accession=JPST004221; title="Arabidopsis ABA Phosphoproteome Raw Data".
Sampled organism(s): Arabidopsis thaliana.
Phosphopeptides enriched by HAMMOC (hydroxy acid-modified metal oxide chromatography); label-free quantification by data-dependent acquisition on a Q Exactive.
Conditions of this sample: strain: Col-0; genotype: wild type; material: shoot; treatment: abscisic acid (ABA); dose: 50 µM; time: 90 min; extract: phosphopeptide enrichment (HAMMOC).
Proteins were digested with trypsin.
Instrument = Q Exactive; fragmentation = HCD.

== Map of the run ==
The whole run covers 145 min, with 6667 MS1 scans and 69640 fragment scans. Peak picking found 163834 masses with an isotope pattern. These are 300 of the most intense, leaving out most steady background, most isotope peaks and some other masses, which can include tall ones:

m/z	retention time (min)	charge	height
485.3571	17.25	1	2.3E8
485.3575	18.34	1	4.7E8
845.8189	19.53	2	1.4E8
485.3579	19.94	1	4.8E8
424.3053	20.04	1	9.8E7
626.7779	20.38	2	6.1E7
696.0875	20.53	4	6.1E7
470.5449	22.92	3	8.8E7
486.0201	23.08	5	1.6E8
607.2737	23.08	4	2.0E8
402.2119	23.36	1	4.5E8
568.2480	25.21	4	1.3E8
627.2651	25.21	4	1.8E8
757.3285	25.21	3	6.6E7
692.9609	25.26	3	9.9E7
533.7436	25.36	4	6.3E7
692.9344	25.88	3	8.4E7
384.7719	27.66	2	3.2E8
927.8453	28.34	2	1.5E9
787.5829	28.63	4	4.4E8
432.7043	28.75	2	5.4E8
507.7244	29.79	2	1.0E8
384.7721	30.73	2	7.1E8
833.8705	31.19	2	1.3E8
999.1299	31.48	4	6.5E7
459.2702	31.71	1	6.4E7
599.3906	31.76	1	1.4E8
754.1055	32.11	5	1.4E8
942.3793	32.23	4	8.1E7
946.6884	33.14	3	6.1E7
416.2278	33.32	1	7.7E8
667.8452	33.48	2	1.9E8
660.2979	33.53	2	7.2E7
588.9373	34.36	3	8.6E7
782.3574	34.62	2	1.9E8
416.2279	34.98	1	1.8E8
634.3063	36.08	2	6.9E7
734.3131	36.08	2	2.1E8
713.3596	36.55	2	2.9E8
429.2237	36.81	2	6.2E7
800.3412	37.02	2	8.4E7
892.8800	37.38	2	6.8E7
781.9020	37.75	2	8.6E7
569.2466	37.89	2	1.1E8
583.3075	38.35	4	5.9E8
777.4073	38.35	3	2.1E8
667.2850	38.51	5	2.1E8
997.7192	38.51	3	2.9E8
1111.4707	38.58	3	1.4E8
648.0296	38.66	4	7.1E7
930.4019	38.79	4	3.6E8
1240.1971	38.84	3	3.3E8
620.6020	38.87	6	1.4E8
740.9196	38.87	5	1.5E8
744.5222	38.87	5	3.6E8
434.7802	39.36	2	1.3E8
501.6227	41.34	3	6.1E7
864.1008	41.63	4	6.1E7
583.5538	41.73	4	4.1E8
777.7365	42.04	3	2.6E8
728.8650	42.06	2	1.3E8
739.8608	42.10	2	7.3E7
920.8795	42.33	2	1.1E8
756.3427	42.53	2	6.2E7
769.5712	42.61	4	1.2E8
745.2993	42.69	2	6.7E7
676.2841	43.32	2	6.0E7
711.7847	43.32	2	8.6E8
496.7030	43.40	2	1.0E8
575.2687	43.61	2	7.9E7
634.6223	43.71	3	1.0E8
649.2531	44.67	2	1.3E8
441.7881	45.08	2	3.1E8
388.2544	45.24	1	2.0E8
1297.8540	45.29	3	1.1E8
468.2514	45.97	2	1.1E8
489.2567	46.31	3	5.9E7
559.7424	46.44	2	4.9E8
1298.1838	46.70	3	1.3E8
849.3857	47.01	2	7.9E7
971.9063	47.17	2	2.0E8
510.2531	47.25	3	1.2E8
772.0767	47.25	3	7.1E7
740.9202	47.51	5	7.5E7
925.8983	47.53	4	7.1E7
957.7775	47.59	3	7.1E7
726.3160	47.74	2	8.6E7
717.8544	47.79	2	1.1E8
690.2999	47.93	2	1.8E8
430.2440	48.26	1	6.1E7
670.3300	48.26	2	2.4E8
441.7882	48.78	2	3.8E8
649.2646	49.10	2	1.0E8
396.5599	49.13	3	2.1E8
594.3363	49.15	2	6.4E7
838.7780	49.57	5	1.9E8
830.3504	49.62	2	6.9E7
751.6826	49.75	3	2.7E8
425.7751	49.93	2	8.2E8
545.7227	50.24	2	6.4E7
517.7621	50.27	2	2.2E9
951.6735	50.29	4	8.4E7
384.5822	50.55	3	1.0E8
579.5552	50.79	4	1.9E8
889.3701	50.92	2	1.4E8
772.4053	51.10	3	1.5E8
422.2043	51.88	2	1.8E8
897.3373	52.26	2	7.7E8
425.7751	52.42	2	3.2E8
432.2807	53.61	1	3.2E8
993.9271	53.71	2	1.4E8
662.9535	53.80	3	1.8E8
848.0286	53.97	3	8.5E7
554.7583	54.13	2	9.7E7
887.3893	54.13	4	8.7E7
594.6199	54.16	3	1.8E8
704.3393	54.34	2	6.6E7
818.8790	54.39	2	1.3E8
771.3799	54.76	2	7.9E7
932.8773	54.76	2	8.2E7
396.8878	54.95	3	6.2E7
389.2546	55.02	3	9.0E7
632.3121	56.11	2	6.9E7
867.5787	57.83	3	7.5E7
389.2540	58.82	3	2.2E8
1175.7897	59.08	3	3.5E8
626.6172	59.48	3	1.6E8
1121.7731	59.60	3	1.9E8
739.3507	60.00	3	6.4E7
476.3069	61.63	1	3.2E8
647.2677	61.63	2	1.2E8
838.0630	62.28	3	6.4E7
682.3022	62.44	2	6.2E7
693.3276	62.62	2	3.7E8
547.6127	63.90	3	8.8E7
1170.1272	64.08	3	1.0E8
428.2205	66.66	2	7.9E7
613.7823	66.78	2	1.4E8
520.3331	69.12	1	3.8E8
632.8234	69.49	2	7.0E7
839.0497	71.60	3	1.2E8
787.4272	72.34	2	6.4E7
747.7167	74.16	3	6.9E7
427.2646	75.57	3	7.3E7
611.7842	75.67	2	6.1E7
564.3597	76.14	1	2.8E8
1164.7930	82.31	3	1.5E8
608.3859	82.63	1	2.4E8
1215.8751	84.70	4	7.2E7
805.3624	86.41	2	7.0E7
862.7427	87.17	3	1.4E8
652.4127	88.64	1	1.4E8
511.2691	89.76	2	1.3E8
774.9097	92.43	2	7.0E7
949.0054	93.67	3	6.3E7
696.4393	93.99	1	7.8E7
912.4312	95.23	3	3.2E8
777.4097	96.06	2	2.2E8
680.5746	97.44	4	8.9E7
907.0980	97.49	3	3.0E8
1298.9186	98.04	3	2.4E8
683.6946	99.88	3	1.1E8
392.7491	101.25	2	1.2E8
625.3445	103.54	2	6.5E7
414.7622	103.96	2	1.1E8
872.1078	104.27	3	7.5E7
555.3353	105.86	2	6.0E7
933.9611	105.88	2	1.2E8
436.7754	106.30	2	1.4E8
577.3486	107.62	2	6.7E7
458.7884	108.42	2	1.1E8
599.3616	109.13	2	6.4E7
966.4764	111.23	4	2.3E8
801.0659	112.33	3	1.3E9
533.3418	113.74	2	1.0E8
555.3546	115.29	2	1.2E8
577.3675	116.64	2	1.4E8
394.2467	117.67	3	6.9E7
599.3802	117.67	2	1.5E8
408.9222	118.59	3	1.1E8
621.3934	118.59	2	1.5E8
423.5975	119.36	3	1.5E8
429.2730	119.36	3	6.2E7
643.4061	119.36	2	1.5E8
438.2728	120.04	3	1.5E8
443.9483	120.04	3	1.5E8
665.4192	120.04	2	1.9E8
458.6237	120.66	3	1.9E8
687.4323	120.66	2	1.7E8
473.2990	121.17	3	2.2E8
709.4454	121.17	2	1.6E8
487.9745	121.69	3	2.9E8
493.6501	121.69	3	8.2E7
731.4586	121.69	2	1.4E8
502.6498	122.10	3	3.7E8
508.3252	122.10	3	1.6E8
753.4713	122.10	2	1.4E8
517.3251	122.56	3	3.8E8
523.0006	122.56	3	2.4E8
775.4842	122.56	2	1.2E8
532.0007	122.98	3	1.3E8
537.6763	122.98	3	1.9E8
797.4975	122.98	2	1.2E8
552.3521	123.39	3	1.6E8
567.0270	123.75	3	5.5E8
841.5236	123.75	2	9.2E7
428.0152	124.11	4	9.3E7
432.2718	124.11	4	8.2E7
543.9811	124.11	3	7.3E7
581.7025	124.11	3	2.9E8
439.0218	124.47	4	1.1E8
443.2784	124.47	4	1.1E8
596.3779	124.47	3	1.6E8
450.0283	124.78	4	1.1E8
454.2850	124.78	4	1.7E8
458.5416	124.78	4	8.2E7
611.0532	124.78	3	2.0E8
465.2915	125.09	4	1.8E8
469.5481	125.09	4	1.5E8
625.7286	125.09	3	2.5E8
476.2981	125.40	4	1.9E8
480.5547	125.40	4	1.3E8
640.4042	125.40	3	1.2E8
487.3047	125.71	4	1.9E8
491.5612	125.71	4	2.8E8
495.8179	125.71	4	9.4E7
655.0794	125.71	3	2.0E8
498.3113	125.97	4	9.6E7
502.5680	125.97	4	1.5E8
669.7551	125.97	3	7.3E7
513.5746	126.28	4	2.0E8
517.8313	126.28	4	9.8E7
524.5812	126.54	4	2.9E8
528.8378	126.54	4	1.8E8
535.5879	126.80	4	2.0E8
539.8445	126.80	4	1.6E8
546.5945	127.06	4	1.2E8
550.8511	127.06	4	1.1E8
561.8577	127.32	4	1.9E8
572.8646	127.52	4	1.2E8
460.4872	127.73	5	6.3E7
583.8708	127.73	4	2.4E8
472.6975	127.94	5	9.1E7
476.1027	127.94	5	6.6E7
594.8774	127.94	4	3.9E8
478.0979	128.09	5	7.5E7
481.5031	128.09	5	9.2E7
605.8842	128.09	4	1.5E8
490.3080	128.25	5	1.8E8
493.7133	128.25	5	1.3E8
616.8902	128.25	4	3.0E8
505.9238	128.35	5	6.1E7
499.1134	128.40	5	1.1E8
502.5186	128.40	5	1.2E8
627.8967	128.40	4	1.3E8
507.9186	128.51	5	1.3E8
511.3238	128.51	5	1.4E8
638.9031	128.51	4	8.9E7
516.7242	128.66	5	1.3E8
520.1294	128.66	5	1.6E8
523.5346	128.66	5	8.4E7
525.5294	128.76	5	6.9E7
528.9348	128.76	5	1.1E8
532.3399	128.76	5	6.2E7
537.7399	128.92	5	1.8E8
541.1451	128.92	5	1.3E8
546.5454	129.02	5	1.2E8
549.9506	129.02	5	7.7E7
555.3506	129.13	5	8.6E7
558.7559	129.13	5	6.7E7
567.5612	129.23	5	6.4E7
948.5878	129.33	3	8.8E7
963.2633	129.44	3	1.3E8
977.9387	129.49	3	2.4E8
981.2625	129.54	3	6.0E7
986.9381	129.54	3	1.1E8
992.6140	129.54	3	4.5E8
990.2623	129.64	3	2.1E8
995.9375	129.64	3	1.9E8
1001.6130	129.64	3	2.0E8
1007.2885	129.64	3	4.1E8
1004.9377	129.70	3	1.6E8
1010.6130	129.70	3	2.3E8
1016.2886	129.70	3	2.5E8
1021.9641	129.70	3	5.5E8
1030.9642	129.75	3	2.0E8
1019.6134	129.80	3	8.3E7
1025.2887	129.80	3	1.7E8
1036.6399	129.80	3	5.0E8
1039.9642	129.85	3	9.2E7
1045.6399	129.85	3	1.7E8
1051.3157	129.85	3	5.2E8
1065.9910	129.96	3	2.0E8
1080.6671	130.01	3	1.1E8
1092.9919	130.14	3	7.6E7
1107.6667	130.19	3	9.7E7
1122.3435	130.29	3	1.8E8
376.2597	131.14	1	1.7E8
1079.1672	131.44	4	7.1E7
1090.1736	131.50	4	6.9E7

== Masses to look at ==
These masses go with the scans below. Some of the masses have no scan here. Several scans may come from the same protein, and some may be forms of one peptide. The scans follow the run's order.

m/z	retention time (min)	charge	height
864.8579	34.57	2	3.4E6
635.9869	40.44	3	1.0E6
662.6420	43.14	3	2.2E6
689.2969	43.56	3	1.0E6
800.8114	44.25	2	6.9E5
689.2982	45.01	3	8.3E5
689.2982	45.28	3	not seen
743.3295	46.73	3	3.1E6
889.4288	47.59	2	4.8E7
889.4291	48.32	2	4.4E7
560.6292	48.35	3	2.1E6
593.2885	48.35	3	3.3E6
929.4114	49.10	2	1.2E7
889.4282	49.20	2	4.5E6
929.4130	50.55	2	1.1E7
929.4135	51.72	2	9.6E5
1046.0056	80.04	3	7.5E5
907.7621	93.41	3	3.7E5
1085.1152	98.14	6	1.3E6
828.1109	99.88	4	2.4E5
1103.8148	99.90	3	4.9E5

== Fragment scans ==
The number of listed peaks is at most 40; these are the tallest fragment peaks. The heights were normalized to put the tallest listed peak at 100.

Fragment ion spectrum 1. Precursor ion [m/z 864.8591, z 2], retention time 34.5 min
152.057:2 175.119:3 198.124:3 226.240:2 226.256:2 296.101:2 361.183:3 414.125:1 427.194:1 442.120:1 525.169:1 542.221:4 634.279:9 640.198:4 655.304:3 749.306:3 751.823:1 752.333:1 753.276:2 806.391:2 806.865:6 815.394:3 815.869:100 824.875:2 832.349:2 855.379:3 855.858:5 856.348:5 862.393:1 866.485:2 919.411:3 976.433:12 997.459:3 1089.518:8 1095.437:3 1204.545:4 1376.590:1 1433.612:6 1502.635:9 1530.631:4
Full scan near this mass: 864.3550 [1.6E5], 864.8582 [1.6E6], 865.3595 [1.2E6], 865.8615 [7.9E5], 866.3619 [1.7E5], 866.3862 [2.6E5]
Proposed peptides: {"KS[Phospho]GGDDIGGLDSGEGER": 0.99}
Identified fragments:
175.119,y1
198.124,b2-H3PO4
296.101,b2
361.183,y3
427.194,b5-H3PO4
525.169,b5
542.221,b6-H3PO4
634.279,y6
640.198,b6
655.304,b7-H3PO4
749.306,y7
751.823,y16-H3PO4(2+)
753.276,b7
815.869,prec-H3PO4(2+)
855.858,prec-H2O(2+)
856.348,prec-NH3(2+)
862.393,y8
919.411,y9
976.433,y10
997.459,b11-H3PO4
1089.518,y11
1095.437,b11
1204.545,y12
1376.590,y14
1433.612,y15
1502.635,y16-H3PO4

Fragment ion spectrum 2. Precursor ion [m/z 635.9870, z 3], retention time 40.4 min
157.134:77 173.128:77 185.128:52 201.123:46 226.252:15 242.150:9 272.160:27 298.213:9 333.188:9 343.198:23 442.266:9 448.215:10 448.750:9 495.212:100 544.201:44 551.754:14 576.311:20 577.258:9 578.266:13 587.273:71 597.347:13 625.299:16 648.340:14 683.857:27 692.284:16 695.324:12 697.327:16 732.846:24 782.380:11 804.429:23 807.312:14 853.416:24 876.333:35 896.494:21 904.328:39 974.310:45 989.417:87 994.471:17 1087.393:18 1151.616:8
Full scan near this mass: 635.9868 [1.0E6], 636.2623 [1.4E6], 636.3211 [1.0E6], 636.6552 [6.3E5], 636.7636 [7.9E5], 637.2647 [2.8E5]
Proposed peptides: {"TVAAVAGSPGTPTTPGS[Phospho]ARK": 0.90}
Identified fragments:
173.128,a2
201.123,b2
242.150,int VAA
272.160,b3
343.198,b4
442.266,b5
448.750,y9-H3PO4(2+)
576.311,y12-H3PO4(2+)
597.347,y6-H3PO4
625.299,y12(2+)
648.340,y14-H3PO4(2+)
683.857,y15-H3PO4(2+)
695.324,y6
697.327,y14(2+)
732.846,y15(2+)
782.380,y16(2+)
804.429,y18-H3PO4(2+)
853.416,y18(2+)
896.494,y9-H3PO4
994.471,y9
1151.616,y12-H3PO4

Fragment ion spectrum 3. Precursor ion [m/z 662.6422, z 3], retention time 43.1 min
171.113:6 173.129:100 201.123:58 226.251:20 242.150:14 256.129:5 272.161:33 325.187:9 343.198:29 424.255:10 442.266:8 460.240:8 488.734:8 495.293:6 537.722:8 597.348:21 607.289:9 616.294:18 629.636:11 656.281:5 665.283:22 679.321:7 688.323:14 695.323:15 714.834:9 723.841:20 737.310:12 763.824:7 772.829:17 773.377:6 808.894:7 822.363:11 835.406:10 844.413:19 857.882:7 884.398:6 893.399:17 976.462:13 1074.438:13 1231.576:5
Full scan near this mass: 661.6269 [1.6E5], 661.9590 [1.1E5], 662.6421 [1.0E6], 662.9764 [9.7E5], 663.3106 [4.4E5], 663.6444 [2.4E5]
Against scan 2, this peptide measures about 79.97 Da heavier. Recurring here: that scan's b2, b3, b4, b5 and y6. Moved by the same mass, divided by the ion's charge: that scan's y9 to 1074.438, y12(2+) to 665.283, y14(2+) to 737.310, y15(2+) to 772.829, y16(2+) to 822.363.
Proposed peptides: {"TVAAVAGSPGTPTT[Phospho]PGS[Phospho]ARK": 0.75, "TVAAVAGSPGTPT[Phospho]TPGS[Phospho]ARK": 0.15}
Localization is not certain.
Identified fragments for the first candidate:
171.113,int VA
173.129,a2
201.123,b2
242.150,int VAA
256.129,int PGT
272.161,b3
325.187,b4-H2O
343.198,b4
424.255,b5-H2O
442.266,b5
488.734,y9-H3PO4(2+)
495.293,b6-H2O
537.722,y9(2+)
597.348,y6-H3PO4
616.294,y12-H3PO4(2+)
656.281,y12-H2O(2+)
665.283,y12(2+)
688.323,y14-H3PO4(2+)
695.323,y6
723.841,y15-H3PO4(2+)
737.310,y14(2+)
763.824,y15-H2O(2+)
772.829,y15(2+)
773.377,y16-H3PO4(2+)
808.894,y17-H3PO4(2+)
822.363,y16(2+)
844.413,y18-H3PO4(2+)
857.882,y17(2+)
884.398,y18-H2O(2+)
893.399,y18(2+)
976.462,y9-H3PO4
1074.438,y9
1231.576,y12-H3PO4

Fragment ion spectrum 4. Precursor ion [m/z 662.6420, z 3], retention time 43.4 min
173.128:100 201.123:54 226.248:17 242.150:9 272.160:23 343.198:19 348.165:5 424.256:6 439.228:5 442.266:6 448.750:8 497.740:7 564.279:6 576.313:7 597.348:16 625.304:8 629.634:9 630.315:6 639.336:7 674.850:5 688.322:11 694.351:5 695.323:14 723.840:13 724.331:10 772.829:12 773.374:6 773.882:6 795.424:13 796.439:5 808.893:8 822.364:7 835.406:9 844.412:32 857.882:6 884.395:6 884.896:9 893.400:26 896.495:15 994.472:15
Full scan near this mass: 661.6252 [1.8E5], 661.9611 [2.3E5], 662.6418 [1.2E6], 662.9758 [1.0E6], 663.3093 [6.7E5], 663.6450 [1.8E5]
Relative to scan 2, the neutral mass is about 79.97 Da heavier. The peaks in common include scan 2's b2, b3, b4, b5, y6, y9 and y12(2+). Moved by the same mass, divided by the ion's charge: that scan's y15(2+) to 772.829, y16(2+) to 822.364, y18(2+) to 893.400.
Proposed peptides: {"TVAAVAGS[Phospho]PGTPTTPGS[Phospho]ARK": 0.90}
Identified fragments:
173.128,a2
201.123,b2
242.150,int VAA
272.160,b3
343.198,b4
348.165,y6(2+)
424.256,b5-H2O
442.266,b5
448.750,y9-H3PO4(2+)
497.740,y9(2+)
576.313,y12-H3PO4(2+)
597.348,y6-H3PO4
625.304,y12(2+)
688.322,y14-H3PO4(2+)
695.323,y6
723.840,y15-H3PO4(2+)
772.829,y15(2+)
773.374,y16-H3PO4(2+)
773.882,y16-H3PO4(2+) iso1
808.893,y17-H3PO4(2+)
822.364,y16(2+)
844.412,y18-H3PO4(2+)
857.882,y17(2+)
884.395,y18-H2O(2+)
884.896,y18-H2O(2+) iso1
893.400,y18(2+)
896.495,y9-H3PO4
994.472,y9

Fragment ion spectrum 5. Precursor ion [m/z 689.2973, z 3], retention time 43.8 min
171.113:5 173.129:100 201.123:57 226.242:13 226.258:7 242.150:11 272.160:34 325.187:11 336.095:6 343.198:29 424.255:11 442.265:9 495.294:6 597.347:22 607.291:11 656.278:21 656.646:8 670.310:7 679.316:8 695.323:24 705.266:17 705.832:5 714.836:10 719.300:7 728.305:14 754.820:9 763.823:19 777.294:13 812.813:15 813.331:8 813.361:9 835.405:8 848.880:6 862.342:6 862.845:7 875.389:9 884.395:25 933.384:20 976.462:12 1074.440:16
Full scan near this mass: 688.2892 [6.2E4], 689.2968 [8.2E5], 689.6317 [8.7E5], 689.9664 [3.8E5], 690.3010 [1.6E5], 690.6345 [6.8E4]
Compared with scan 4, this peptide measures about 79.97 Da heavier. The peaks in common include that scan's b2, b3, b4, b5 and y6. Moved by the same mass, divided by the ion's charge: that scan's y9 to 1074.440, y15(2+) to 812.813, y16(2+) to 862.342, y18(2+) to 933.384.
Proposed peptides: {"TVAAVAGSPGT[Phospho]PTT[Phospho]PGS[Phospho]ARK": 0.70, "TVAAVAGSPGT[Phospho]PT[Phospho]TPGS[Phospho]ARK": 0.15}
Localization is not certain.
Identified fragments for the first candidate:
171.113,int VA
173.129,a2
201.123,b2
242.150,int VAA
272.160,b3
325.187,b4-H2O
336.095,int PGT[Phospho]
343.198,b4
424.255,b5-H2O
442.265,b5
495.294,b6-H2O
597.347,y6-H3PO4
656.278,y12-H3PO4(2+)
695.323,y6
705.266,y12(2+)
728.305,y14-H3PO4(2+)
763.823,y15-H3PO4(2+)
777.294,y14(2+)
812.813,y15(2+)
813.361,y16-H3PO4(2+)
848.880,y17-H3PO4(2+)
862.342,y16(2+)
862.845,y16(2+) iso1
884.395,y18-H3PO4(2+)
933.384,y18(2+)
976.462,y9-H3PO4
1074.440,y9

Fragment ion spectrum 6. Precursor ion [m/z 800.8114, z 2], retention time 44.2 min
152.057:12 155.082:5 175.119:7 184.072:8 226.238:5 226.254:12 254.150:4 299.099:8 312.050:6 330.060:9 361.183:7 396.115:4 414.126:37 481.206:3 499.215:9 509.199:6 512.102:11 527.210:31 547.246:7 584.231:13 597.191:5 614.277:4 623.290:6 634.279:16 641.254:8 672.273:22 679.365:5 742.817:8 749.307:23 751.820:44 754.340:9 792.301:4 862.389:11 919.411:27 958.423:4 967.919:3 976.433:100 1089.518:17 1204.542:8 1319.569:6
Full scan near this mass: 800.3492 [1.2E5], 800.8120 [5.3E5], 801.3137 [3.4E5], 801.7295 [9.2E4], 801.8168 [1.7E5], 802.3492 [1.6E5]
Compared with scan 1, the neutral mass is about 128.10 Da lighter. Recurring here: scan 1's y3, y6, y7, y8, y9, y10, y11 and y12. Shifted by that mass: that scan's b6 to 512.102 (b5 here).
Proposed peptides: {"S[Phospho]GGDDIGGLDSGEGER": 0.99}
Identified fragments:
175.119,y1
184.072,b3-H3PO4
299.099,b4-H3PO4
361.183,y3
414.126,b5-H3PO4
512.102,b5
527.210,b6-H3PO4
547.246,y5
584.231,b7-H3PO4
634.279,y6
641.254,b8-H3PO4
749.307,y7
751.820,prec-H3PO4(2+)
754.340,b9-H3PO4
792.301,prec-NH3(2+)
862.389,y8
919.411,y9
958.423,y10-H2O
976.433,y10
1089.518,y11
1204.542,y12
1319.569,y13

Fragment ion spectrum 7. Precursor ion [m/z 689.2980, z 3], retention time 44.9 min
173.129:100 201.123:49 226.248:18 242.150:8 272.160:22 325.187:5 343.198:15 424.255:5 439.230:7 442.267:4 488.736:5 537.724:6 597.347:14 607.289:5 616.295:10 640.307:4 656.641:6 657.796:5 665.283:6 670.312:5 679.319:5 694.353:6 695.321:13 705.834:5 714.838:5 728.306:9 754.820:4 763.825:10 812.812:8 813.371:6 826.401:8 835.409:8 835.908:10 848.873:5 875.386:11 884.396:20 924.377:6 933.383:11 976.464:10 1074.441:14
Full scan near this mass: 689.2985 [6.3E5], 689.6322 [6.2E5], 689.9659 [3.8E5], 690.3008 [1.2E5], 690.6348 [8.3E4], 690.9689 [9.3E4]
Compared with scan 4, this peptide measures about 79.97 Da heavier. Shared peaks include that scan's b2, b3, b4, b5 and y6. Shifted by that mass, divided by the ion's charge: scan 4's y9 to 1074.441, y9(2+) to 537.724, y12(2+) to 665.283, y15(2+) to 812.812, y18(2+) to 933.383.
Proposed peptides: {"TVAAVAGS[Phospho]PGTPTT[Phospho]PGS[Phospho]ARK": 0.75, "TVAAVAGS[Phospho]PGTPT[Phospho]TPGS[Phospho]ARK": 0.15}
Localization is not certain.
Identified fragments for the first candidate:
173.129,a2
201.123,b2
242.150,int VAA
272.160,b3
325.187,b4-H2O
343.198,b4
424.255,b5-H2O
442.267,b5
488.736,y9-H3PO4(2+)
537.724,y9(2+)
597.347,y6-H3PO4
616.295,y12-H3PO4(2+)
656.641,prec-H3PO4(3+)
665.283,y12(2+)
695.321,y6
728.306,y14-H3PO4(2+)
763.825,y15-H3PO4(2+)
812.812,y15(2+)
848.873,y17-H3PO4(2+)
884.396,y18-H3PO4(2+)
924.377,y18-H2O(2+)
933.383,y18(2+)
976.464,y9-H3PO4
1074.441,y9

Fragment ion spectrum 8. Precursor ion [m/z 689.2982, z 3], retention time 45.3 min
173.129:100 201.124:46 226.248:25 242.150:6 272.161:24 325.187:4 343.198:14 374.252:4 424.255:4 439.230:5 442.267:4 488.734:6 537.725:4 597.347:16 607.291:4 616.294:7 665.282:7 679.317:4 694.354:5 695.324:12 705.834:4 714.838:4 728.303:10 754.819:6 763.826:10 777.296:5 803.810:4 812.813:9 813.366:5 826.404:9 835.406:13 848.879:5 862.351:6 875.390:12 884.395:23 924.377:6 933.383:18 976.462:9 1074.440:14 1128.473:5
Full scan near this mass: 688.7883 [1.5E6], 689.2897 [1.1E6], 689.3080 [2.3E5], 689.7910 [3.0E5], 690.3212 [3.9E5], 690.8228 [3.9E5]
Compared with scan 4, this peptide measures about 79.97 Da heavier. Recurring here: scan 4's b2, b3, b4, b5 and y6. Moved by the same mass, divided by the ion's charge: that scan's y9 to 1074.440, y9(2+) to 537.725, y12(2+) to 665.282, y15(2+) to 812.813, y16(2+) to 862.351.
Proposed peptides: {"TVAAVAGS[Phospho]PGTPTT[Phospho]PGS[Phospho]ARK": 0.70, "TVAAVAGS[Phospho]PGTPT[Phospho]TPGS[Phospho]ARK": 0.20}
Localization is not certain.
Identified fragments for the first candidate:
173.129,a2
201.124,b2
242.150,int VAA
272.161,b3
325.187,b4-H2O
343.198,b4
374.252,y3
424.255,b5-H2O
442.267,b5
488.734,y9-H3PO4(2+)
537.725,y9(2+)
597.347,y6-H3PO4
616.294,y12-H3PO4(2+)
665.282,y12(2+)
695.324,y6
728.303,y14-H3PO4(2+)
763.826,y15-H3PO4(2+)
777.296,y14(2+)
803.810,y15-H2O(2+)
812.813,y15(2+)
813.366,y16-H3PO4(2+)
848.879,y17-H3PO4(2+)
862.351,y16(2+)
884.395,y18-H3PO4(2+)
924.377,y18-H2O(2+)
933.383,y18(2+)
976.462,y9-H3PO4
1074.440,y9

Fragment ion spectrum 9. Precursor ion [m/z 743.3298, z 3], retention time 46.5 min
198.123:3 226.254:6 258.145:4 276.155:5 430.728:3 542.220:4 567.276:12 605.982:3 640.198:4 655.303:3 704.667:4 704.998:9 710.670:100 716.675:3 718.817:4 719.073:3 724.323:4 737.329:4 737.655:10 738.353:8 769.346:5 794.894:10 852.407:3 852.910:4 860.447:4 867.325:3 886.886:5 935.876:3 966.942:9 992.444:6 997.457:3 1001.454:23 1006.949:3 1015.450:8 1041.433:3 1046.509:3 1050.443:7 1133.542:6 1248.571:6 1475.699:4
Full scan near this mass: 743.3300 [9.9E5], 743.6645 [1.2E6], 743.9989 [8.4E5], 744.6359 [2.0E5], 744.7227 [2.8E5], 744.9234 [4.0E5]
Against scan 1, this peptide measures about 499.26 Da heavier. Shared peaks include that scan's b6. Moved by the same mass: that scan's y3 to 860.447 (y7 here), y6 to 1133.542 (y10 here), y7 to 1248.571 (y11 here), y10 to 1475.699 (y14 here).
Proposed peptides: {"KS[Phospho]GGDDIGGLDSGEGEREIEK": 0.99}
Identified fragments:
198.123,b2-H3PO4
258.145,y2-H2O
276.155,y2
430.728,y7(2+)
542.220,b6-H3PO4
567.276,y10(2+)
640.198,b6
655.303,b7-H3PO4
710.670,prec-H3PO4(3+)
737.329,prec-H2O(3+)
737.655,prec-NH3(3+)
738.353,y14(2+)
769.346,b9-H3PO4
794.894,y15(2+)
852.407,y16(2+)
852.910,y16(2+) iso1
860.447,y7
867.325,b9
966.942,y19(2+)
992.444,b20-H3PO4(2+)
997.457,b11-H3PO4
1001.454,y20-H3PO4(2+)
1041.433,b20(2+)
1046.509,y9
1050.443,y20(2+)
1133.542,y10
1248.571,y11
1475.699,y14

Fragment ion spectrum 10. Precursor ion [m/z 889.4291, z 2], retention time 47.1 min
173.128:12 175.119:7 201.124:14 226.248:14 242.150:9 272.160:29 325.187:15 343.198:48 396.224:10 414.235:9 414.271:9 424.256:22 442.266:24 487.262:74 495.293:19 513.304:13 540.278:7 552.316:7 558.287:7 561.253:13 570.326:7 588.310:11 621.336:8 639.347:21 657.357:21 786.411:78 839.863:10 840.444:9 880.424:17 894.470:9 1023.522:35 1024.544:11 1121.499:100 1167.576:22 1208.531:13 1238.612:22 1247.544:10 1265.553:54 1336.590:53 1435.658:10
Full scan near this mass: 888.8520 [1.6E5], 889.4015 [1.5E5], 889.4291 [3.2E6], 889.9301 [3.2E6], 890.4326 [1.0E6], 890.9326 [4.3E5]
Compared with scan 2, the neutral mass is about 128.10 Da lighter. Shared peaks include that scan's b2, b3, b4 and b5. Shifted by that mass, divided by the ion's charge: that scan's y12(2+) to 561.253 (y11(2+) here).
Proposed peptides: {"TVAAVAGSPGT[Phospho]PTTPGSAR": 0.99}
Identified fragments:
173.128,a2
175.119,y1
201.124,b2
242.150,int VAA
272.160,b3
325.187,b4-H2O
343.198,b4
414.271,a5
424.256,b5-H2O
442.266,b5
487.262,y5
495.293,b6-H2O
513.304,b6
552.316,b7-H2O
561.253,y11(2+)
570.326,b7
588.310,y6
639.347,b8-H2O
657.357,b8
786.411,y8
840.444,prec-H3PO4(2+)
880.424,prec-H2O(2+)
894.470,b11-H3PO4
1023.522,y11-H3PO4
1121.499,y11
1167.576,y13-H3PO4
1208.531,y12
1238.612,y14-H3PO4
1247.544,y13-H2O
1265.553,y13
1336.590,y14
1435.658,y15

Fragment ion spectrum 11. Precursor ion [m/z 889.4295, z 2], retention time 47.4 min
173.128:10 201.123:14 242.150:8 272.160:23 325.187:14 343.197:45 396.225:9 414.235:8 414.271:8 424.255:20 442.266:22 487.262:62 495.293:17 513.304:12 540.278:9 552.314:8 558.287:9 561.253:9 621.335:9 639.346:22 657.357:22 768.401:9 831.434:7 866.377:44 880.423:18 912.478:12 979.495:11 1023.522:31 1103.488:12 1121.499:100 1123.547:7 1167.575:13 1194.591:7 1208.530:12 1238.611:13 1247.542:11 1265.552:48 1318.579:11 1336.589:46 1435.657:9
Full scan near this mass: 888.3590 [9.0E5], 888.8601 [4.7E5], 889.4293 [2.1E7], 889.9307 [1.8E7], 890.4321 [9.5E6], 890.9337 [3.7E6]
Same precursor as scan 10 and at about the same time. A modification may sit on another residue here, which would move the fragments between the two sites. The peaks in common include scan 10's b8, y5, y11, y11(2+), y12, y13, y14 and y15.
Proposed peptides: {"TVAAVAGSPGTPTT[Phospho]PGSAR": 0.80, "TVAAVAGSPGTPT[Phospho]TPGSAR": 0.15}
Localization is not certain.
Identified fragments for the first candidate:
173.128,a2
201.123,b2
242.150,int VAA
272.160,b3
325.187,b4-H2O
343.197,b4
414.271,a5
424.255,b5-H2O
442.266,b5
487.262,y5
495.293,b6-H2O
513.304,b6
552.314,b7-H2O
561.253,y11(2+)
639.346,b8-H2O
657.357,b8
768.401,y8-H3PO4
866.377,y8
880.423,prec-H2O(2+)
912.478,b11
1023.522,y11-H3PO4
1103.488,y11-H2O
1121.499,y11
1167.575,y13-H3PO4
1208.530,y12
1238.611,y14-H3PO4
1247.542,y13-H2O
1265.552,y13
1318.579,y14-H2O
1336.589,y14
1435.657,y15

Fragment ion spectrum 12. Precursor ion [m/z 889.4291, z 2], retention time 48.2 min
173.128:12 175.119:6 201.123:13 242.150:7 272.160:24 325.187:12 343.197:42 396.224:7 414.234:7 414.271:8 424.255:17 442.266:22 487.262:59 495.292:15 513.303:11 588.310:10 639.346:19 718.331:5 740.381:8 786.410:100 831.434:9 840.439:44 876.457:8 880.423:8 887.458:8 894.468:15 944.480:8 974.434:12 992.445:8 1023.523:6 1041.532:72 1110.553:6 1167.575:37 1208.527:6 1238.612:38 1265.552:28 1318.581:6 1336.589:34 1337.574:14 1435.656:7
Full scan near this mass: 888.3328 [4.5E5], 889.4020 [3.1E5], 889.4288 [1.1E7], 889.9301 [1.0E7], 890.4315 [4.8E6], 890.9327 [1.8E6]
The same precursor as scan 10. A modification may sit on another residue here, which would move the fragments between the two sites. Shared peaks include that scan's y1, y5, y6, y8, y12, y13, y14 and y15.
Proposed peptides: {"TVAAVAGS[Phospho]PGTPTTPGSAR": 0.99}
Identified fragments:
173.128,a2
175.119,y1
201.123,b2
242.150,int VAA
272.160,b3
325.187,b4-H2O
343.197,b4
414.271,a5
424.255,b5-H2O
442.266,b5
487.262,y5
495.292,b6-H2O
513.303,b6
588.310,y6
639.346,b8-H3PO4
718.331,y15(2+)
740.381,y17-H3PO4(2+)
786.410,y8
840.439,prec-H3PO4(2+)
880.423,prec-H2O(2+)
887.458,y9
894.468,b11-H3PO4
944.480,y10
974.434,b11-H2O
992.445,b11
1023.523,y11-H2O
1041.532,y11
1110.553,y12-H3PO4
1167.575,y13-H3PO4
1208.527,y12
1238.612,y14-H3PO4
1265.552,y13
1318.581,y14-H2O
1336.589,y14
1435.656,y15

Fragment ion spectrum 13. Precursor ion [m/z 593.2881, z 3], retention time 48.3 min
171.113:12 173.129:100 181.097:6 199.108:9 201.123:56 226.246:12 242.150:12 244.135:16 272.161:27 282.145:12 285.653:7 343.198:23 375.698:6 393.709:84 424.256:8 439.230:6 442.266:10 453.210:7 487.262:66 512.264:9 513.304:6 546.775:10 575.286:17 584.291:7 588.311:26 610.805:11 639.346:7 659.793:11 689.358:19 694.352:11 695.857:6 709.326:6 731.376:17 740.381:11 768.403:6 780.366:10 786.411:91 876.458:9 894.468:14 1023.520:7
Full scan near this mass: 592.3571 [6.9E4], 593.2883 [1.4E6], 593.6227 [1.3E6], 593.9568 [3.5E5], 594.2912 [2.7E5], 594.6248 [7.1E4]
Same neutral mass as scan 10, at another charge. A modification may sit on another residue here, which would move the fragments between the two sites. Recurring here: scan 10's b2, b3, b4, b5, b6, y5, y6 and y8.
Proposed peptides: {"TVAAVAGS[Phospho]PGTPTTPGSAR": 0.80, "TVAAVAGSPGT[Phospho]PTTPGSAR": 0.15}
Localization is not certain.
Identified fragments for the first candidate:
171.113,int VA
173.129,a2
181.097,int TP-H2O
199.108,int TP
201.123,b2
242.150,int VAA
244.135,y5(2+)
272.161,b3
285.653,y6-H2O(2+)
343.198,b4
393.709,y8(2+)
424.256,b5-H2O
442.266,b5
487.262,y5
512.264,y11-H2O(2+)
513.304,b6
584.291,y13-H3PO4(2+)
588.311,y6
639.346,b8-H3PO4
659.793,y14-H2O(2+)
689.358,y7
709.326,y15-H2O(2+)
740.381,y17-H3PO4(2+)
768.403,y8-H2O
780.366,y17-H2O(2+)
786.411,y8
894.468,b11-H3PO4
1023.520,y11-H2O

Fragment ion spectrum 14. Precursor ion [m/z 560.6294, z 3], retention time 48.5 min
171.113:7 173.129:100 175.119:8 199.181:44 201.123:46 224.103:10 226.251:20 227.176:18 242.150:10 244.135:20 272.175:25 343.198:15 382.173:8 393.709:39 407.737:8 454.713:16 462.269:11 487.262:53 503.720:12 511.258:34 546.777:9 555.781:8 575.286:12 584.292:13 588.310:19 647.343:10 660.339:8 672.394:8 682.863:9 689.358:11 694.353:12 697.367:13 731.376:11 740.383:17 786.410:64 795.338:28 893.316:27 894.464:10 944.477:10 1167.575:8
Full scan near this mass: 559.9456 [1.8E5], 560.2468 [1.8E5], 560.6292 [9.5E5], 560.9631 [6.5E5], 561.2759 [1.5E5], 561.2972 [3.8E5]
Against scan 10, this peptide measures about 97.98 Da lighter. The peaks in common include that scan's b2, b4, y1, y5, y6 and y8. Shifted by that mass: that scan's y13 to 1167.575.
Proposed peptides: {"TVAAVAGS[Dehydrated]PGTPTTPGSAR": 0.80, "TVAAVAGSPGT[Dehydrated]PTTPGSAR": 0.10}
Localization is not certain.
Identified fragments for the first candidate:
171.113,int VA
173.129,a2
175.119,y1
201.123,b2
224.103,int GS[Dehydrated]P
242.150,int VAA
244.135,y5(2+)
343.198,b4
393.709,y8(2+)
487.262,y5
546.777,y12-H2O(2+)
555.781,y12(2+)
575.286,y13-H2O(2+)
584.292,y13(2+)
588.310,y6
660.339,y15-H2O(2+)
689.358,y7
731.376,y17-H2O(2+)
740.383,y17(2+)
786.410,y8
894.464,b11
944.477,y10
1167.575,y13

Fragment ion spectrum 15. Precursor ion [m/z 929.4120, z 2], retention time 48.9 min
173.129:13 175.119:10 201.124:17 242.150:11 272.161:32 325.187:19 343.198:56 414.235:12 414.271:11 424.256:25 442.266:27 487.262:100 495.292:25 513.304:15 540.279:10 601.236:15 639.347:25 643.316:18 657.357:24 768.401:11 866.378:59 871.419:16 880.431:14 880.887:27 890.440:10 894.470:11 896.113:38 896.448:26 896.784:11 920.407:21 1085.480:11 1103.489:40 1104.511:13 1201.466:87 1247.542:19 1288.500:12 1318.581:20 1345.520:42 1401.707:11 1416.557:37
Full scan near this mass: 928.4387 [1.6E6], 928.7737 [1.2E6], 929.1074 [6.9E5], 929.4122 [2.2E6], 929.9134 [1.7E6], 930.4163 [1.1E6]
Compared with scan 10, the neutral mass is about 79.97 Da heavier. Recurring here: that scan's b2, b3, b4, b5, b6, b8, y1 and y5. Shifted by that mass, divided by the ion's charge: scan 10's y8 to 866.378, y11 to 1201.466, y11(2+) to 601.236, y12 to 1288.500, y13 to 1345.520.
Proposed peptides: {"TVAAVAGSPGT[Phospho]PTT[Phospho]PGSAR": 0.85, "TVAAVAGSPGT[Phospho]PT[Phospho]TPGSAR": 0.10}
Localization is not certain.
Identified fragments for the first candidate:
173.129,a2
175.119,y1
201.124,b2
242.150,int VAA
272.161,b3
325.187,b4-H2O
343.198,b4
414.271,a5
424.256,b5-H2O
442.266,b5
487.262,y5
495.292,b6-H2O
513.304,b6
601.236,y11(2+)
639.347,b8-H2O
657.357,b8
768.401,y8-H3PO4
866.378,y8
880.431,prec-H3PO4(2+)
894.470,b11-H3PO4
920.407,prec-H2O(2+)
1103.489,y11-H3PO4
1201.466,y11
1247.542,y13-H3PO4
1288.500,y12
1318.581,y14-H3PO4
1345.520,y13
1416.557,y14

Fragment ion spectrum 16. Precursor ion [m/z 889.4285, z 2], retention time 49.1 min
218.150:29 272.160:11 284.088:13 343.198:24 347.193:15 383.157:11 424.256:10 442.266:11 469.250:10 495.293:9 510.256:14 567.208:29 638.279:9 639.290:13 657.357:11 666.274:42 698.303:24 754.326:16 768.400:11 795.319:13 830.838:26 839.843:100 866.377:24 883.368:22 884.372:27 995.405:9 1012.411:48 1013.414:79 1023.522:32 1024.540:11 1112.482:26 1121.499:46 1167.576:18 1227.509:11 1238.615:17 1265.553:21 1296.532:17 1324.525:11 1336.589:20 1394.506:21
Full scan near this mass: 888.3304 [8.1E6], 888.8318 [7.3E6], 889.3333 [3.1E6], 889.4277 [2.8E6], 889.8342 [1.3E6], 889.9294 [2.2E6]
The same precursor as scan 10, but 2 min later. A modification may sit on another residue here, which would move the fragments between the two sites. The peaks in common include that scan's b3, b4, b5, b8, y11, y13 and y14.
Proposed peptides: {"TVAAVAGSPGTPTTPGS[Phospho]AR": 0.70, "TVAAVAGSPGTPTT[Phospho]PGSAR": 0.15}
Localization is not certain.
Identified fragments for the first candidate:
272.160,b3
343.198,b4
424.256,b5-H2O
442.266,b5
469.250,y5-H3PO4
495.293,b6-H2O
657.357,b8
768.400,y8-H3PO4
866.377,y8
1023.522,y11-H3PO4
1121.499,y11
1167.576,y13-H3PO4
1238.615,y14-H3PO4
1265.553,y13
1336.589,y14

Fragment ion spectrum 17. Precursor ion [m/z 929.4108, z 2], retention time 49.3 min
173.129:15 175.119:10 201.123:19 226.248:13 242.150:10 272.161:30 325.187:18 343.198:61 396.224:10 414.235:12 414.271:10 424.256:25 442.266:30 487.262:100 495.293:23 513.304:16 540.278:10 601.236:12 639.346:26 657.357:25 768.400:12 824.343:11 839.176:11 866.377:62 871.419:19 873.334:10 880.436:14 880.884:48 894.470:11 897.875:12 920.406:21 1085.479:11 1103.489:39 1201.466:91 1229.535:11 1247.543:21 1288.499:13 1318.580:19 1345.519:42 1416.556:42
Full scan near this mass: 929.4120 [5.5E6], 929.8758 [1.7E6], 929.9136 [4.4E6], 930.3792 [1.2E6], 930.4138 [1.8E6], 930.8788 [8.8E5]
The same precursor as scan 15 and at about the same time. The peaks in common include that scan's y1, y5, y8, y11, y11(2+), y12, y13 and y14.
Proposed peptides: {"TVAAVAGSPGT[Phospho]PTT[Phospho]PGSAR": 0.85, "TVAAVAGSPGT[Phospho]PT[Phospho]TPGSAR": 0.10}
Localization is not certain.
Identified fragments for the first candidate:
173.129,a2
175.119,y1
201.123,b2
242.150,int VAA
272.161,b3
325.187,b4-H2O
343.198,b4
414.271,a5
424.256,b5-H2O
442.266,b5
487.262,y5
495.293,b6-H2O
513.304,b6
601.236,y11(2+)
639.346,b8-H2O
657.357,b8
768.400,y8-H3PO4
866.377,y8
894.470,b11-H3PO4
920.406,prec-H2O(2+)
1103.489,y11-H3PO4
1201.466,y11
1247.543,y13-H3PO4
1288.499,y12
1318.580,y14-H3PO4
1345.519,y13
1416.556,y14

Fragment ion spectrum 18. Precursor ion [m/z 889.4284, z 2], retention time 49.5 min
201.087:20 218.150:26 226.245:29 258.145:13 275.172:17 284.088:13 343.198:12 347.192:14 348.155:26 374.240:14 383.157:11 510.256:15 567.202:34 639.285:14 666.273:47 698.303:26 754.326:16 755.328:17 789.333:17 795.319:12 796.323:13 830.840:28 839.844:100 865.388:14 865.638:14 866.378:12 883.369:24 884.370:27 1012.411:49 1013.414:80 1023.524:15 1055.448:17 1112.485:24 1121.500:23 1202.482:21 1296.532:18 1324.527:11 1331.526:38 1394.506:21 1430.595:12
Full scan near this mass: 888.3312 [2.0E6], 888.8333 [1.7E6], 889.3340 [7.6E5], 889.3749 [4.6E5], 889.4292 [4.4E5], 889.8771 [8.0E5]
Proposed peptides: {"TVAAVAGSPGTPTT[Phospho]PGSAR": 0.25, "TVAAVAGSPGTPTTPGS[Phospho]AR": 0.20, "TVAAVAGSPGTPT[Phospho]TPGSAR": 0.10}
Localization is not certain.
Identified fragments for the first candidate:
343.198,b4
866.378,y8
1023.524,y11-H3PO4
1121.500,y11
Likely also present: EAFVEM[Oxidation]C[Carbamidomethyl]NDEYVQK, 2+, precursor 889.37. Ions: b2 201.087, y2 275.172, b3 348.155, y3 374.240, y8 1055.448, y9 1202.482, y10 1331.526, y11 1430.595

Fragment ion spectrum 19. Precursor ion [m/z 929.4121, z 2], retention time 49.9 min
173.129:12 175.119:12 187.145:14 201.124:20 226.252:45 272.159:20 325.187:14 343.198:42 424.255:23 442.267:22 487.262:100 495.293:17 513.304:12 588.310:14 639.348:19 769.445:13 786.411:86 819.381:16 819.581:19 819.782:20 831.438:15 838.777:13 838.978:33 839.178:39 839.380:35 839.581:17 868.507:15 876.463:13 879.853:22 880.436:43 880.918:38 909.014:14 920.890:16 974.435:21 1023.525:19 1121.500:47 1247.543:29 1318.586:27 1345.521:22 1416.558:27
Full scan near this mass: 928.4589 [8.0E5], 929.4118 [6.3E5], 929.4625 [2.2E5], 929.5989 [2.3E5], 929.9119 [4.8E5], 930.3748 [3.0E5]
The same precursor as scan 15. A modification may sit on another residue here, which would move the fragments between the two sites. The peaks in common include scan 15's b3, b4, b5, b6, y1, y5, y13 and y14.
Proposed peptides: {"TVAAVAGS[Phospho]PGT[Phospho]PTTPGSAR": 0.99}
Identified fragments:
173.129,a2
175.119,y1
201.124,b2
272.159,b3
325.187,b4-H2O
343.198,b4
424.255,b5-H2O
442.267,b5
487.262,y5
495.293,b6-H2O
513.304,b6
588.310,y6
639.348,b8-H3PO4
786.411,y8
920.890,prec-NH3(2+)
974.435,b11-H3PO4
1023.525,y11-H3PO4
1121.500,y11
1247.543,y13-H3PO4
1318.586,y14-H3PO4
1345.521,y13
1416.558,y14

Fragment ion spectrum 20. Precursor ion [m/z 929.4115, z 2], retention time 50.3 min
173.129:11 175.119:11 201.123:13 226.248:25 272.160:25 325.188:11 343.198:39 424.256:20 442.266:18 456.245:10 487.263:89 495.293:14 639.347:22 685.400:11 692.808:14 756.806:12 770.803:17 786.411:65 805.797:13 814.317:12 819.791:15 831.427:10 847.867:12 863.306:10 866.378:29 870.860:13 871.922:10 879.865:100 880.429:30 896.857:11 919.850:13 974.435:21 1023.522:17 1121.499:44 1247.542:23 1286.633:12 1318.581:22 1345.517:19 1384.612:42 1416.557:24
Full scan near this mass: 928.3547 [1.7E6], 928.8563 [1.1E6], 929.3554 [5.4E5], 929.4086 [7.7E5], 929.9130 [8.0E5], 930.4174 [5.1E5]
Same precursor as scan 15. A modification may sit on another residue here, which would move the fragments between the two sites. The peaks in common include that scan's b2, b3, b4, b5, y1, y5, y13 and y14.
Proposed peptides: {"TVAAVAGS[Phospho]PGT[Phospho]PTTPGSAR": 0.90, "TVAAVAGS[Phospho]PGTPTT[Phospho]PGSAR": 0.05}
Localization is not certain.
Identified fragments for the first candidate:
173.129,a2
175.119,y1
201.123,b2
272.160,b3
325.188,b4-H2O
343.198,b4
424.256,b5-H2O
442.266,b5
487.263,y5
495.293,b6-H2O
639.347,b8-H3PO4
786.411,y8
880.429,prec-H3PO4(2+)
974.435,b11-H3PO4
1023.522,y11-H3PO4
1121.499,y11
1247.542,y13-H3PO4
1318.581,y14-H3PO4
1345.517,y13
1416.557,y14

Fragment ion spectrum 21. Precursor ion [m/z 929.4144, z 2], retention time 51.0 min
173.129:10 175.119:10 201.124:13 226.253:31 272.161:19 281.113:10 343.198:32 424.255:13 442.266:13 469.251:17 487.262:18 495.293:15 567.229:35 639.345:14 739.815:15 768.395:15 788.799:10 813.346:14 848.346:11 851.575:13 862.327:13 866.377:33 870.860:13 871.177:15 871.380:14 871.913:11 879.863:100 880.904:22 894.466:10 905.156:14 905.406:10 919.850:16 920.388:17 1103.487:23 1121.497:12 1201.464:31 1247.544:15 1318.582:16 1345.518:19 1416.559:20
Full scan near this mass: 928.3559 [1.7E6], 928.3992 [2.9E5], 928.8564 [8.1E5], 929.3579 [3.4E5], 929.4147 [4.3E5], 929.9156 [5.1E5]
Proposed peptides: {"TVAAVAGSPGT[Phospho]PTTPGS[Phospho]AR": 0.45, "TVAAVAGS[Phospho]PGTPTTPGS[Phospho]AR": 0.25, "TVAAVAGSPGT[Phospho]PTT[Phospho]PGSAR": 0.15, "TVAAVAGS[Phospho]PGTPTT[Phospho]PGSAR": 0.05}
Localization is not certain.
Identified fragments for the first candidate:
173.129,a2
175.119,y1
201.124,b2
272.161,b3
343.198,b4
424.255,b5-H2O
442.266,b5
469.251,y5-H3PO4
495.293,b6-H2O
567.229,y5
639.345,b8-H2O
768.395,y8-H3PO4
866.377,y8
894.466,b11-H3PO4
1103.487,y11-H3PO4
1201.464,y11
1247.544,y13-H3PO4
1318.582,y14-H3PO4
1345.518,y13
1416.559,y14

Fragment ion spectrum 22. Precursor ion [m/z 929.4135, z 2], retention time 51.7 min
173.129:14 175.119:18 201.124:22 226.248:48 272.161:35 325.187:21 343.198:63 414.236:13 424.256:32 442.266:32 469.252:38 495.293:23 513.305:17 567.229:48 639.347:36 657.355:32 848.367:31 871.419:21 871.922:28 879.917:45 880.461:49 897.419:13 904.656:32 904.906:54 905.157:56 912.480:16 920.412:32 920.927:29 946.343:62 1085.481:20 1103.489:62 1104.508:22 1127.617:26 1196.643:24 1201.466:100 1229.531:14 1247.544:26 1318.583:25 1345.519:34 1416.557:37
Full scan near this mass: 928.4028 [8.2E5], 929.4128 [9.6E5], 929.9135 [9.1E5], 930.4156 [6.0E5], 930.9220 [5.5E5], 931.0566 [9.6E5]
Same precursor as scan 19, but 2 min later. A modification may sit on another residue here, which would move the fragments between the two sites. Recurring here: scan 19's b2, b3, b4, b5, b6, y1, y13 and y14.
Proposed peptides: {"TVAAVAGSPGTPTT[Phospho]PGS[Phospho]AR": 0.85, "TVAAVAGSPGTPT[Phospho]TPGS[Phospho]AR": 0.10}
Localization is not certain.
Identified fragments for the first candidate:
173.129,a2
175.119,y1
201.124,b2
272.161,b3
325.187,b4-H2O
343.198,b4
424.256,b5-H2O
442.266,b5
469.252,y5-H3PO4
495.293,b6-H2O
513.305,b6
567.229,y5
639.347,b8-H2O
657.355,b8
848.367,y8-H3PO4
912.480,b11
920.412,prec-H2O(2+)
946.343,y8
1103.489,y11-H3PO4
1201.466,y11
1247.544,y13-H3PO4
1318.583,y14-H3PO4
1345.519,y13
1416.557,y14

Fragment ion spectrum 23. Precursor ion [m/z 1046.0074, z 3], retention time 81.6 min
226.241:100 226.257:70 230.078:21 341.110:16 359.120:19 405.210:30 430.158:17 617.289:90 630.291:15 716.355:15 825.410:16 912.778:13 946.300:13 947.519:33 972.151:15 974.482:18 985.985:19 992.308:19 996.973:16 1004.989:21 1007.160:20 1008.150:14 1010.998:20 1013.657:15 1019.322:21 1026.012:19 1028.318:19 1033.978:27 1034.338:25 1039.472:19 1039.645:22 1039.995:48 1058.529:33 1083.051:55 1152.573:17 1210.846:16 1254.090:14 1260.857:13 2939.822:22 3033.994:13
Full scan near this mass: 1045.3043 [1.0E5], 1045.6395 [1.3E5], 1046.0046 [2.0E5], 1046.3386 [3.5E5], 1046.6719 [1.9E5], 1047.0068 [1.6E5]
Proposed peptides: unidentified

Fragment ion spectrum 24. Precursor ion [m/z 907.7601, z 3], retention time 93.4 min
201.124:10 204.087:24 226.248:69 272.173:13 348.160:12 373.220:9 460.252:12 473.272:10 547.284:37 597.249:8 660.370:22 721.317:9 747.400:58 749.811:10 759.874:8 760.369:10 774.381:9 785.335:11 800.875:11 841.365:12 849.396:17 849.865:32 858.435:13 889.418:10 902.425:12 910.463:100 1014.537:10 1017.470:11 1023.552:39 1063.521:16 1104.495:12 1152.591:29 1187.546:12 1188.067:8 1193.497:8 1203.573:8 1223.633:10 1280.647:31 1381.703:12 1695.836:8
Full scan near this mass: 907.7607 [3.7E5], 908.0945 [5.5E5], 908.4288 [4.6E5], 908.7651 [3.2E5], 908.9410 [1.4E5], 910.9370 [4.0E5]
Proposed peptides: {"SLM[Oxidation]M[Oxidation]TPRPS[Phospho]NLTGAEIYSLSSTPR": 0.95}
Identified fragments:
201.124,b2
272.173,y2
348.160,b3
373.220,y3
460.252,y4
547.284,y5
660.370,y6
721.317,b12(2+)
747.400,y7
800.875,b15-H3PO4(2+)
849.396,b7
849.865,b15(2+)
910.463,y8
1014.537,y19-H3PO4(2+)
1023.552,y9
1063.521,y19(2+)
1152.591,y10
1223.633,y11
1280.647,y12
1381.703,y13

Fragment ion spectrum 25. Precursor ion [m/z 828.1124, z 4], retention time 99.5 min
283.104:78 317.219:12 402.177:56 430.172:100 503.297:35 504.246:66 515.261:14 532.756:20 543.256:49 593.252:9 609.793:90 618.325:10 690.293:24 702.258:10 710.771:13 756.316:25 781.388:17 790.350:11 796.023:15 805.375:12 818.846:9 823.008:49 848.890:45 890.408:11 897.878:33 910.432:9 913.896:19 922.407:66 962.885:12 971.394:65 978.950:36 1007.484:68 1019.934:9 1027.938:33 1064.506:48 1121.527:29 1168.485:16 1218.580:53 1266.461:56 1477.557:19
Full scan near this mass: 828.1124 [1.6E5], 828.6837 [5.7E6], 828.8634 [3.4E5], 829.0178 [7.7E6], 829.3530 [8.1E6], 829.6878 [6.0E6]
Proposed peptides: {"GM[Oxidation]GTNLFDKPSHPNSPTVY[Phospho]DWLYSDDTR": 0.50}
Identified fragments:
593.252,y5
756.316,y6
848.890,b16(2+)
890.408,b17-H2O(2+)

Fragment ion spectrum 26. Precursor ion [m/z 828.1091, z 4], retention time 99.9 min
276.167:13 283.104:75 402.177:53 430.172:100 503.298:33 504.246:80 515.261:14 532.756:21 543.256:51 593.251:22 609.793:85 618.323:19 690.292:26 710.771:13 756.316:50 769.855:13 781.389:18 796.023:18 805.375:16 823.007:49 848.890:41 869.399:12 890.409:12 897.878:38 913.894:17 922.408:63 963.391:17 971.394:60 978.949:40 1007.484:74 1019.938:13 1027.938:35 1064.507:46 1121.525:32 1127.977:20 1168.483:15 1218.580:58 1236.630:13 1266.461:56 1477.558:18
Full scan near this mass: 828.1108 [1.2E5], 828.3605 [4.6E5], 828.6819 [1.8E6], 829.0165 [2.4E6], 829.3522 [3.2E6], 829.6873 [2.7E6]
Proposed peptides: {"GM[Oxidation]GTNLFDKPSHPNSPTVY[Phospho]DWLYSDDTR": 0.30, "GM[Oxidation]GTNLFDKPSHPNSPT[Phospho]VYDWLYSDDTR": 0.10, "GM[Oxidation]GTNLFDKPSHPNS[Phospho]PTVYDWLYSDDTR": 0.10}
Localization is not certain.
Identified fragments for the first candidate:
276.167,y2
593.251,y5
756.316,y6
848.890,b16(2+)
869.399,y7
890.409,b17-H2O(2+)
1127.977,b20(2+)

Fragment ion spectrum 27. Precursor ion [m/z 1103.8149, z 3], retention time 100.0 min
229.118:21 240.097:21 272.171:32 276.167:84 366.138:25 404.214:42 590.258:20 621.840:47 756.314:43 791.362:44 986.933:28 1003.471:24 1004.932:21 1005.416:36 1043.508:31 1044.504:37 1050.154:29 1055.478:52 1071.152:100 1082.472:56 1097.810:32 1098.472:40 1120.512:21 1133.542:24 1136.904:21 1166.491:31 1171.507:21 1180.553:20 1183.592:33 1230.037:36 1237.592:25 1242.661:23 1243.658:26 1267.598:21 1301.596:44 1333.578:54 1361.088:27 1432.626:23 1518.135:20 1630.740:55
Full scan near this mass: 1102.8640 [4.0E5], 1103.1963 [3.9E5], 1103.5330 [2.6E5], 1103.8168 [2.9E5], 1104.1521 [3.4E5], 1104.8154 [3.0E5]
Proposed peptides: {"GM[Oxidation]GTNLFDKPSHPNS[Phospho]PTVYDWLYSDDTR": 0.90}
Identified fragments:
276.167,y2
590.258,b6
756.314,y6
791.362,b15-H3PO4(2+)
1004.932,y16(2+)
1055.478,y8
1071.152,prec-H3PO4(3+)
1097.810,prec-H2O(3+)
1180.553,y20-H3PO4(2+)
1237.592,b12-CH4SO
1301.596,b12
1333.578,y10
1432.626,y11
1630.740,y13

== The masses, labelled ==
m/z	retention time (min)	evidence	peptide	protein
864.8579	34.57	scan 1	KS[Phospho]GGDDIGGLDSGEGER	PIN4
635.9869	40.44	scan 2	TVAAVAGSPGTPTTPGS[Phospho]ARK	DRMH1
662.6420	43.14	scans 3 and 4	TVAAVAGS[Phospho]PGTPTTPGS[Phospho]ARK	DRMH1
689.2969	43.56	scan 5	TVAAVAGSPGT[Phospho]PTT[Phospho]PGS[Phospho]ARK (site uncertain)	DRMH1
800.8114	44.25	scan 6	S[Phospho]GGDDIGGLDSGEGER	PIN4
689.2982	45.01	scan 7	TVAAVAGS[Phospho]PGTPTT[Phospho]PGS[Phospho]ARK (site uncertain)	DRMH1
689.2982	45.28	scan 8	TVAAVAGS[Phospho]PGTPTT[Phospho]PGS[Phospho]ARK (site uncertain)	DRMH1
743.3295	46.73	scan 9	KS[Phospho]GGDDIGGLDSGEGEREIEK	PIN4
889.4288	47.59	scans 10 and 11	TVAAVAGSPGT[Phospho]PTTPGSAR	DRMH1
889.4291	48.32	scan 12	TVAAVAGS[Phospho]PGTPTTPGSAR	DRMH1
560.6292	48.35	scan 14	TVAAVAGS[Dehydrated]PGTPTTPGSAR (site uncertain)	DRMH1
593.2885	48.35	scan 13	TVAAVAGS[Phospho]PGTPTTPGSAR (site uncertain)	DRMH1
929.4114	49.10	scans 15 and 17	TVAAVAGSPGT[Phospho]PTT[Phospho]PGSAR (site uncertain)	DRMH1
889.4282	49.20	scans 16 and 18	TVAAVAGSPGTPTTPGS[Phospho]AR (site uncertain)	DRMH1
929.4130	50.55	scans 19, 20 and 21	TVAAVAGS[Phospho]PGT[Phospho]PTTPGSAR	DRMH1
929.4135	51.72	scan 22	TVAAVAGSPGTPTT[Phospho]PGS[Phospho]AR (site uncertain)	DRMH1
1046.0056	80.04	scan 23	unassigned	-
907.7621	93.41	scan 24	SLM[Oxidation]M[Oxidation]TPRPS[Phospho]NLTGAEIYSLSSTPR	PIN4 (or a close relative)
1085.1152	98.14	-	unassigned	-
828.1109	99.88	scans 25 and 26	GM[Oxidation]GTNLFDKPSHPNSPTVY[Phospho]DWLYSDDTR (only a guess)	DRMH1, if the peptide is right
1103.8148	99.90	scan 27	GM[Oxidation]GTNLFDKPSHPNS[Phospho]PTVYDWLYSDDTR	DRMH1

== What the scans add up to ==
- Scans 1, 6, 9 and 24: 4 peptides of Isoform 2 of Auxin efflux carrier component 4 (PIN4, Q8RWZ6-2). These scans cover residues 215-238 and 394-414 of its 612 residues. 1 of the peptides could also come from a close relative.
- Scans 2, 3, 4, 5, 7, 8, 10, 11, 12, 13, 14, 15, 16, 17, 19, 20, 21, 22 and 27: 3 peptides of Dormancy-associated protein homolog 1 (DRMH1, P93017). These scans cover residues 40-59 and 77-104 of its 108 residues. Scans 18, 25 and 26 may belong here too.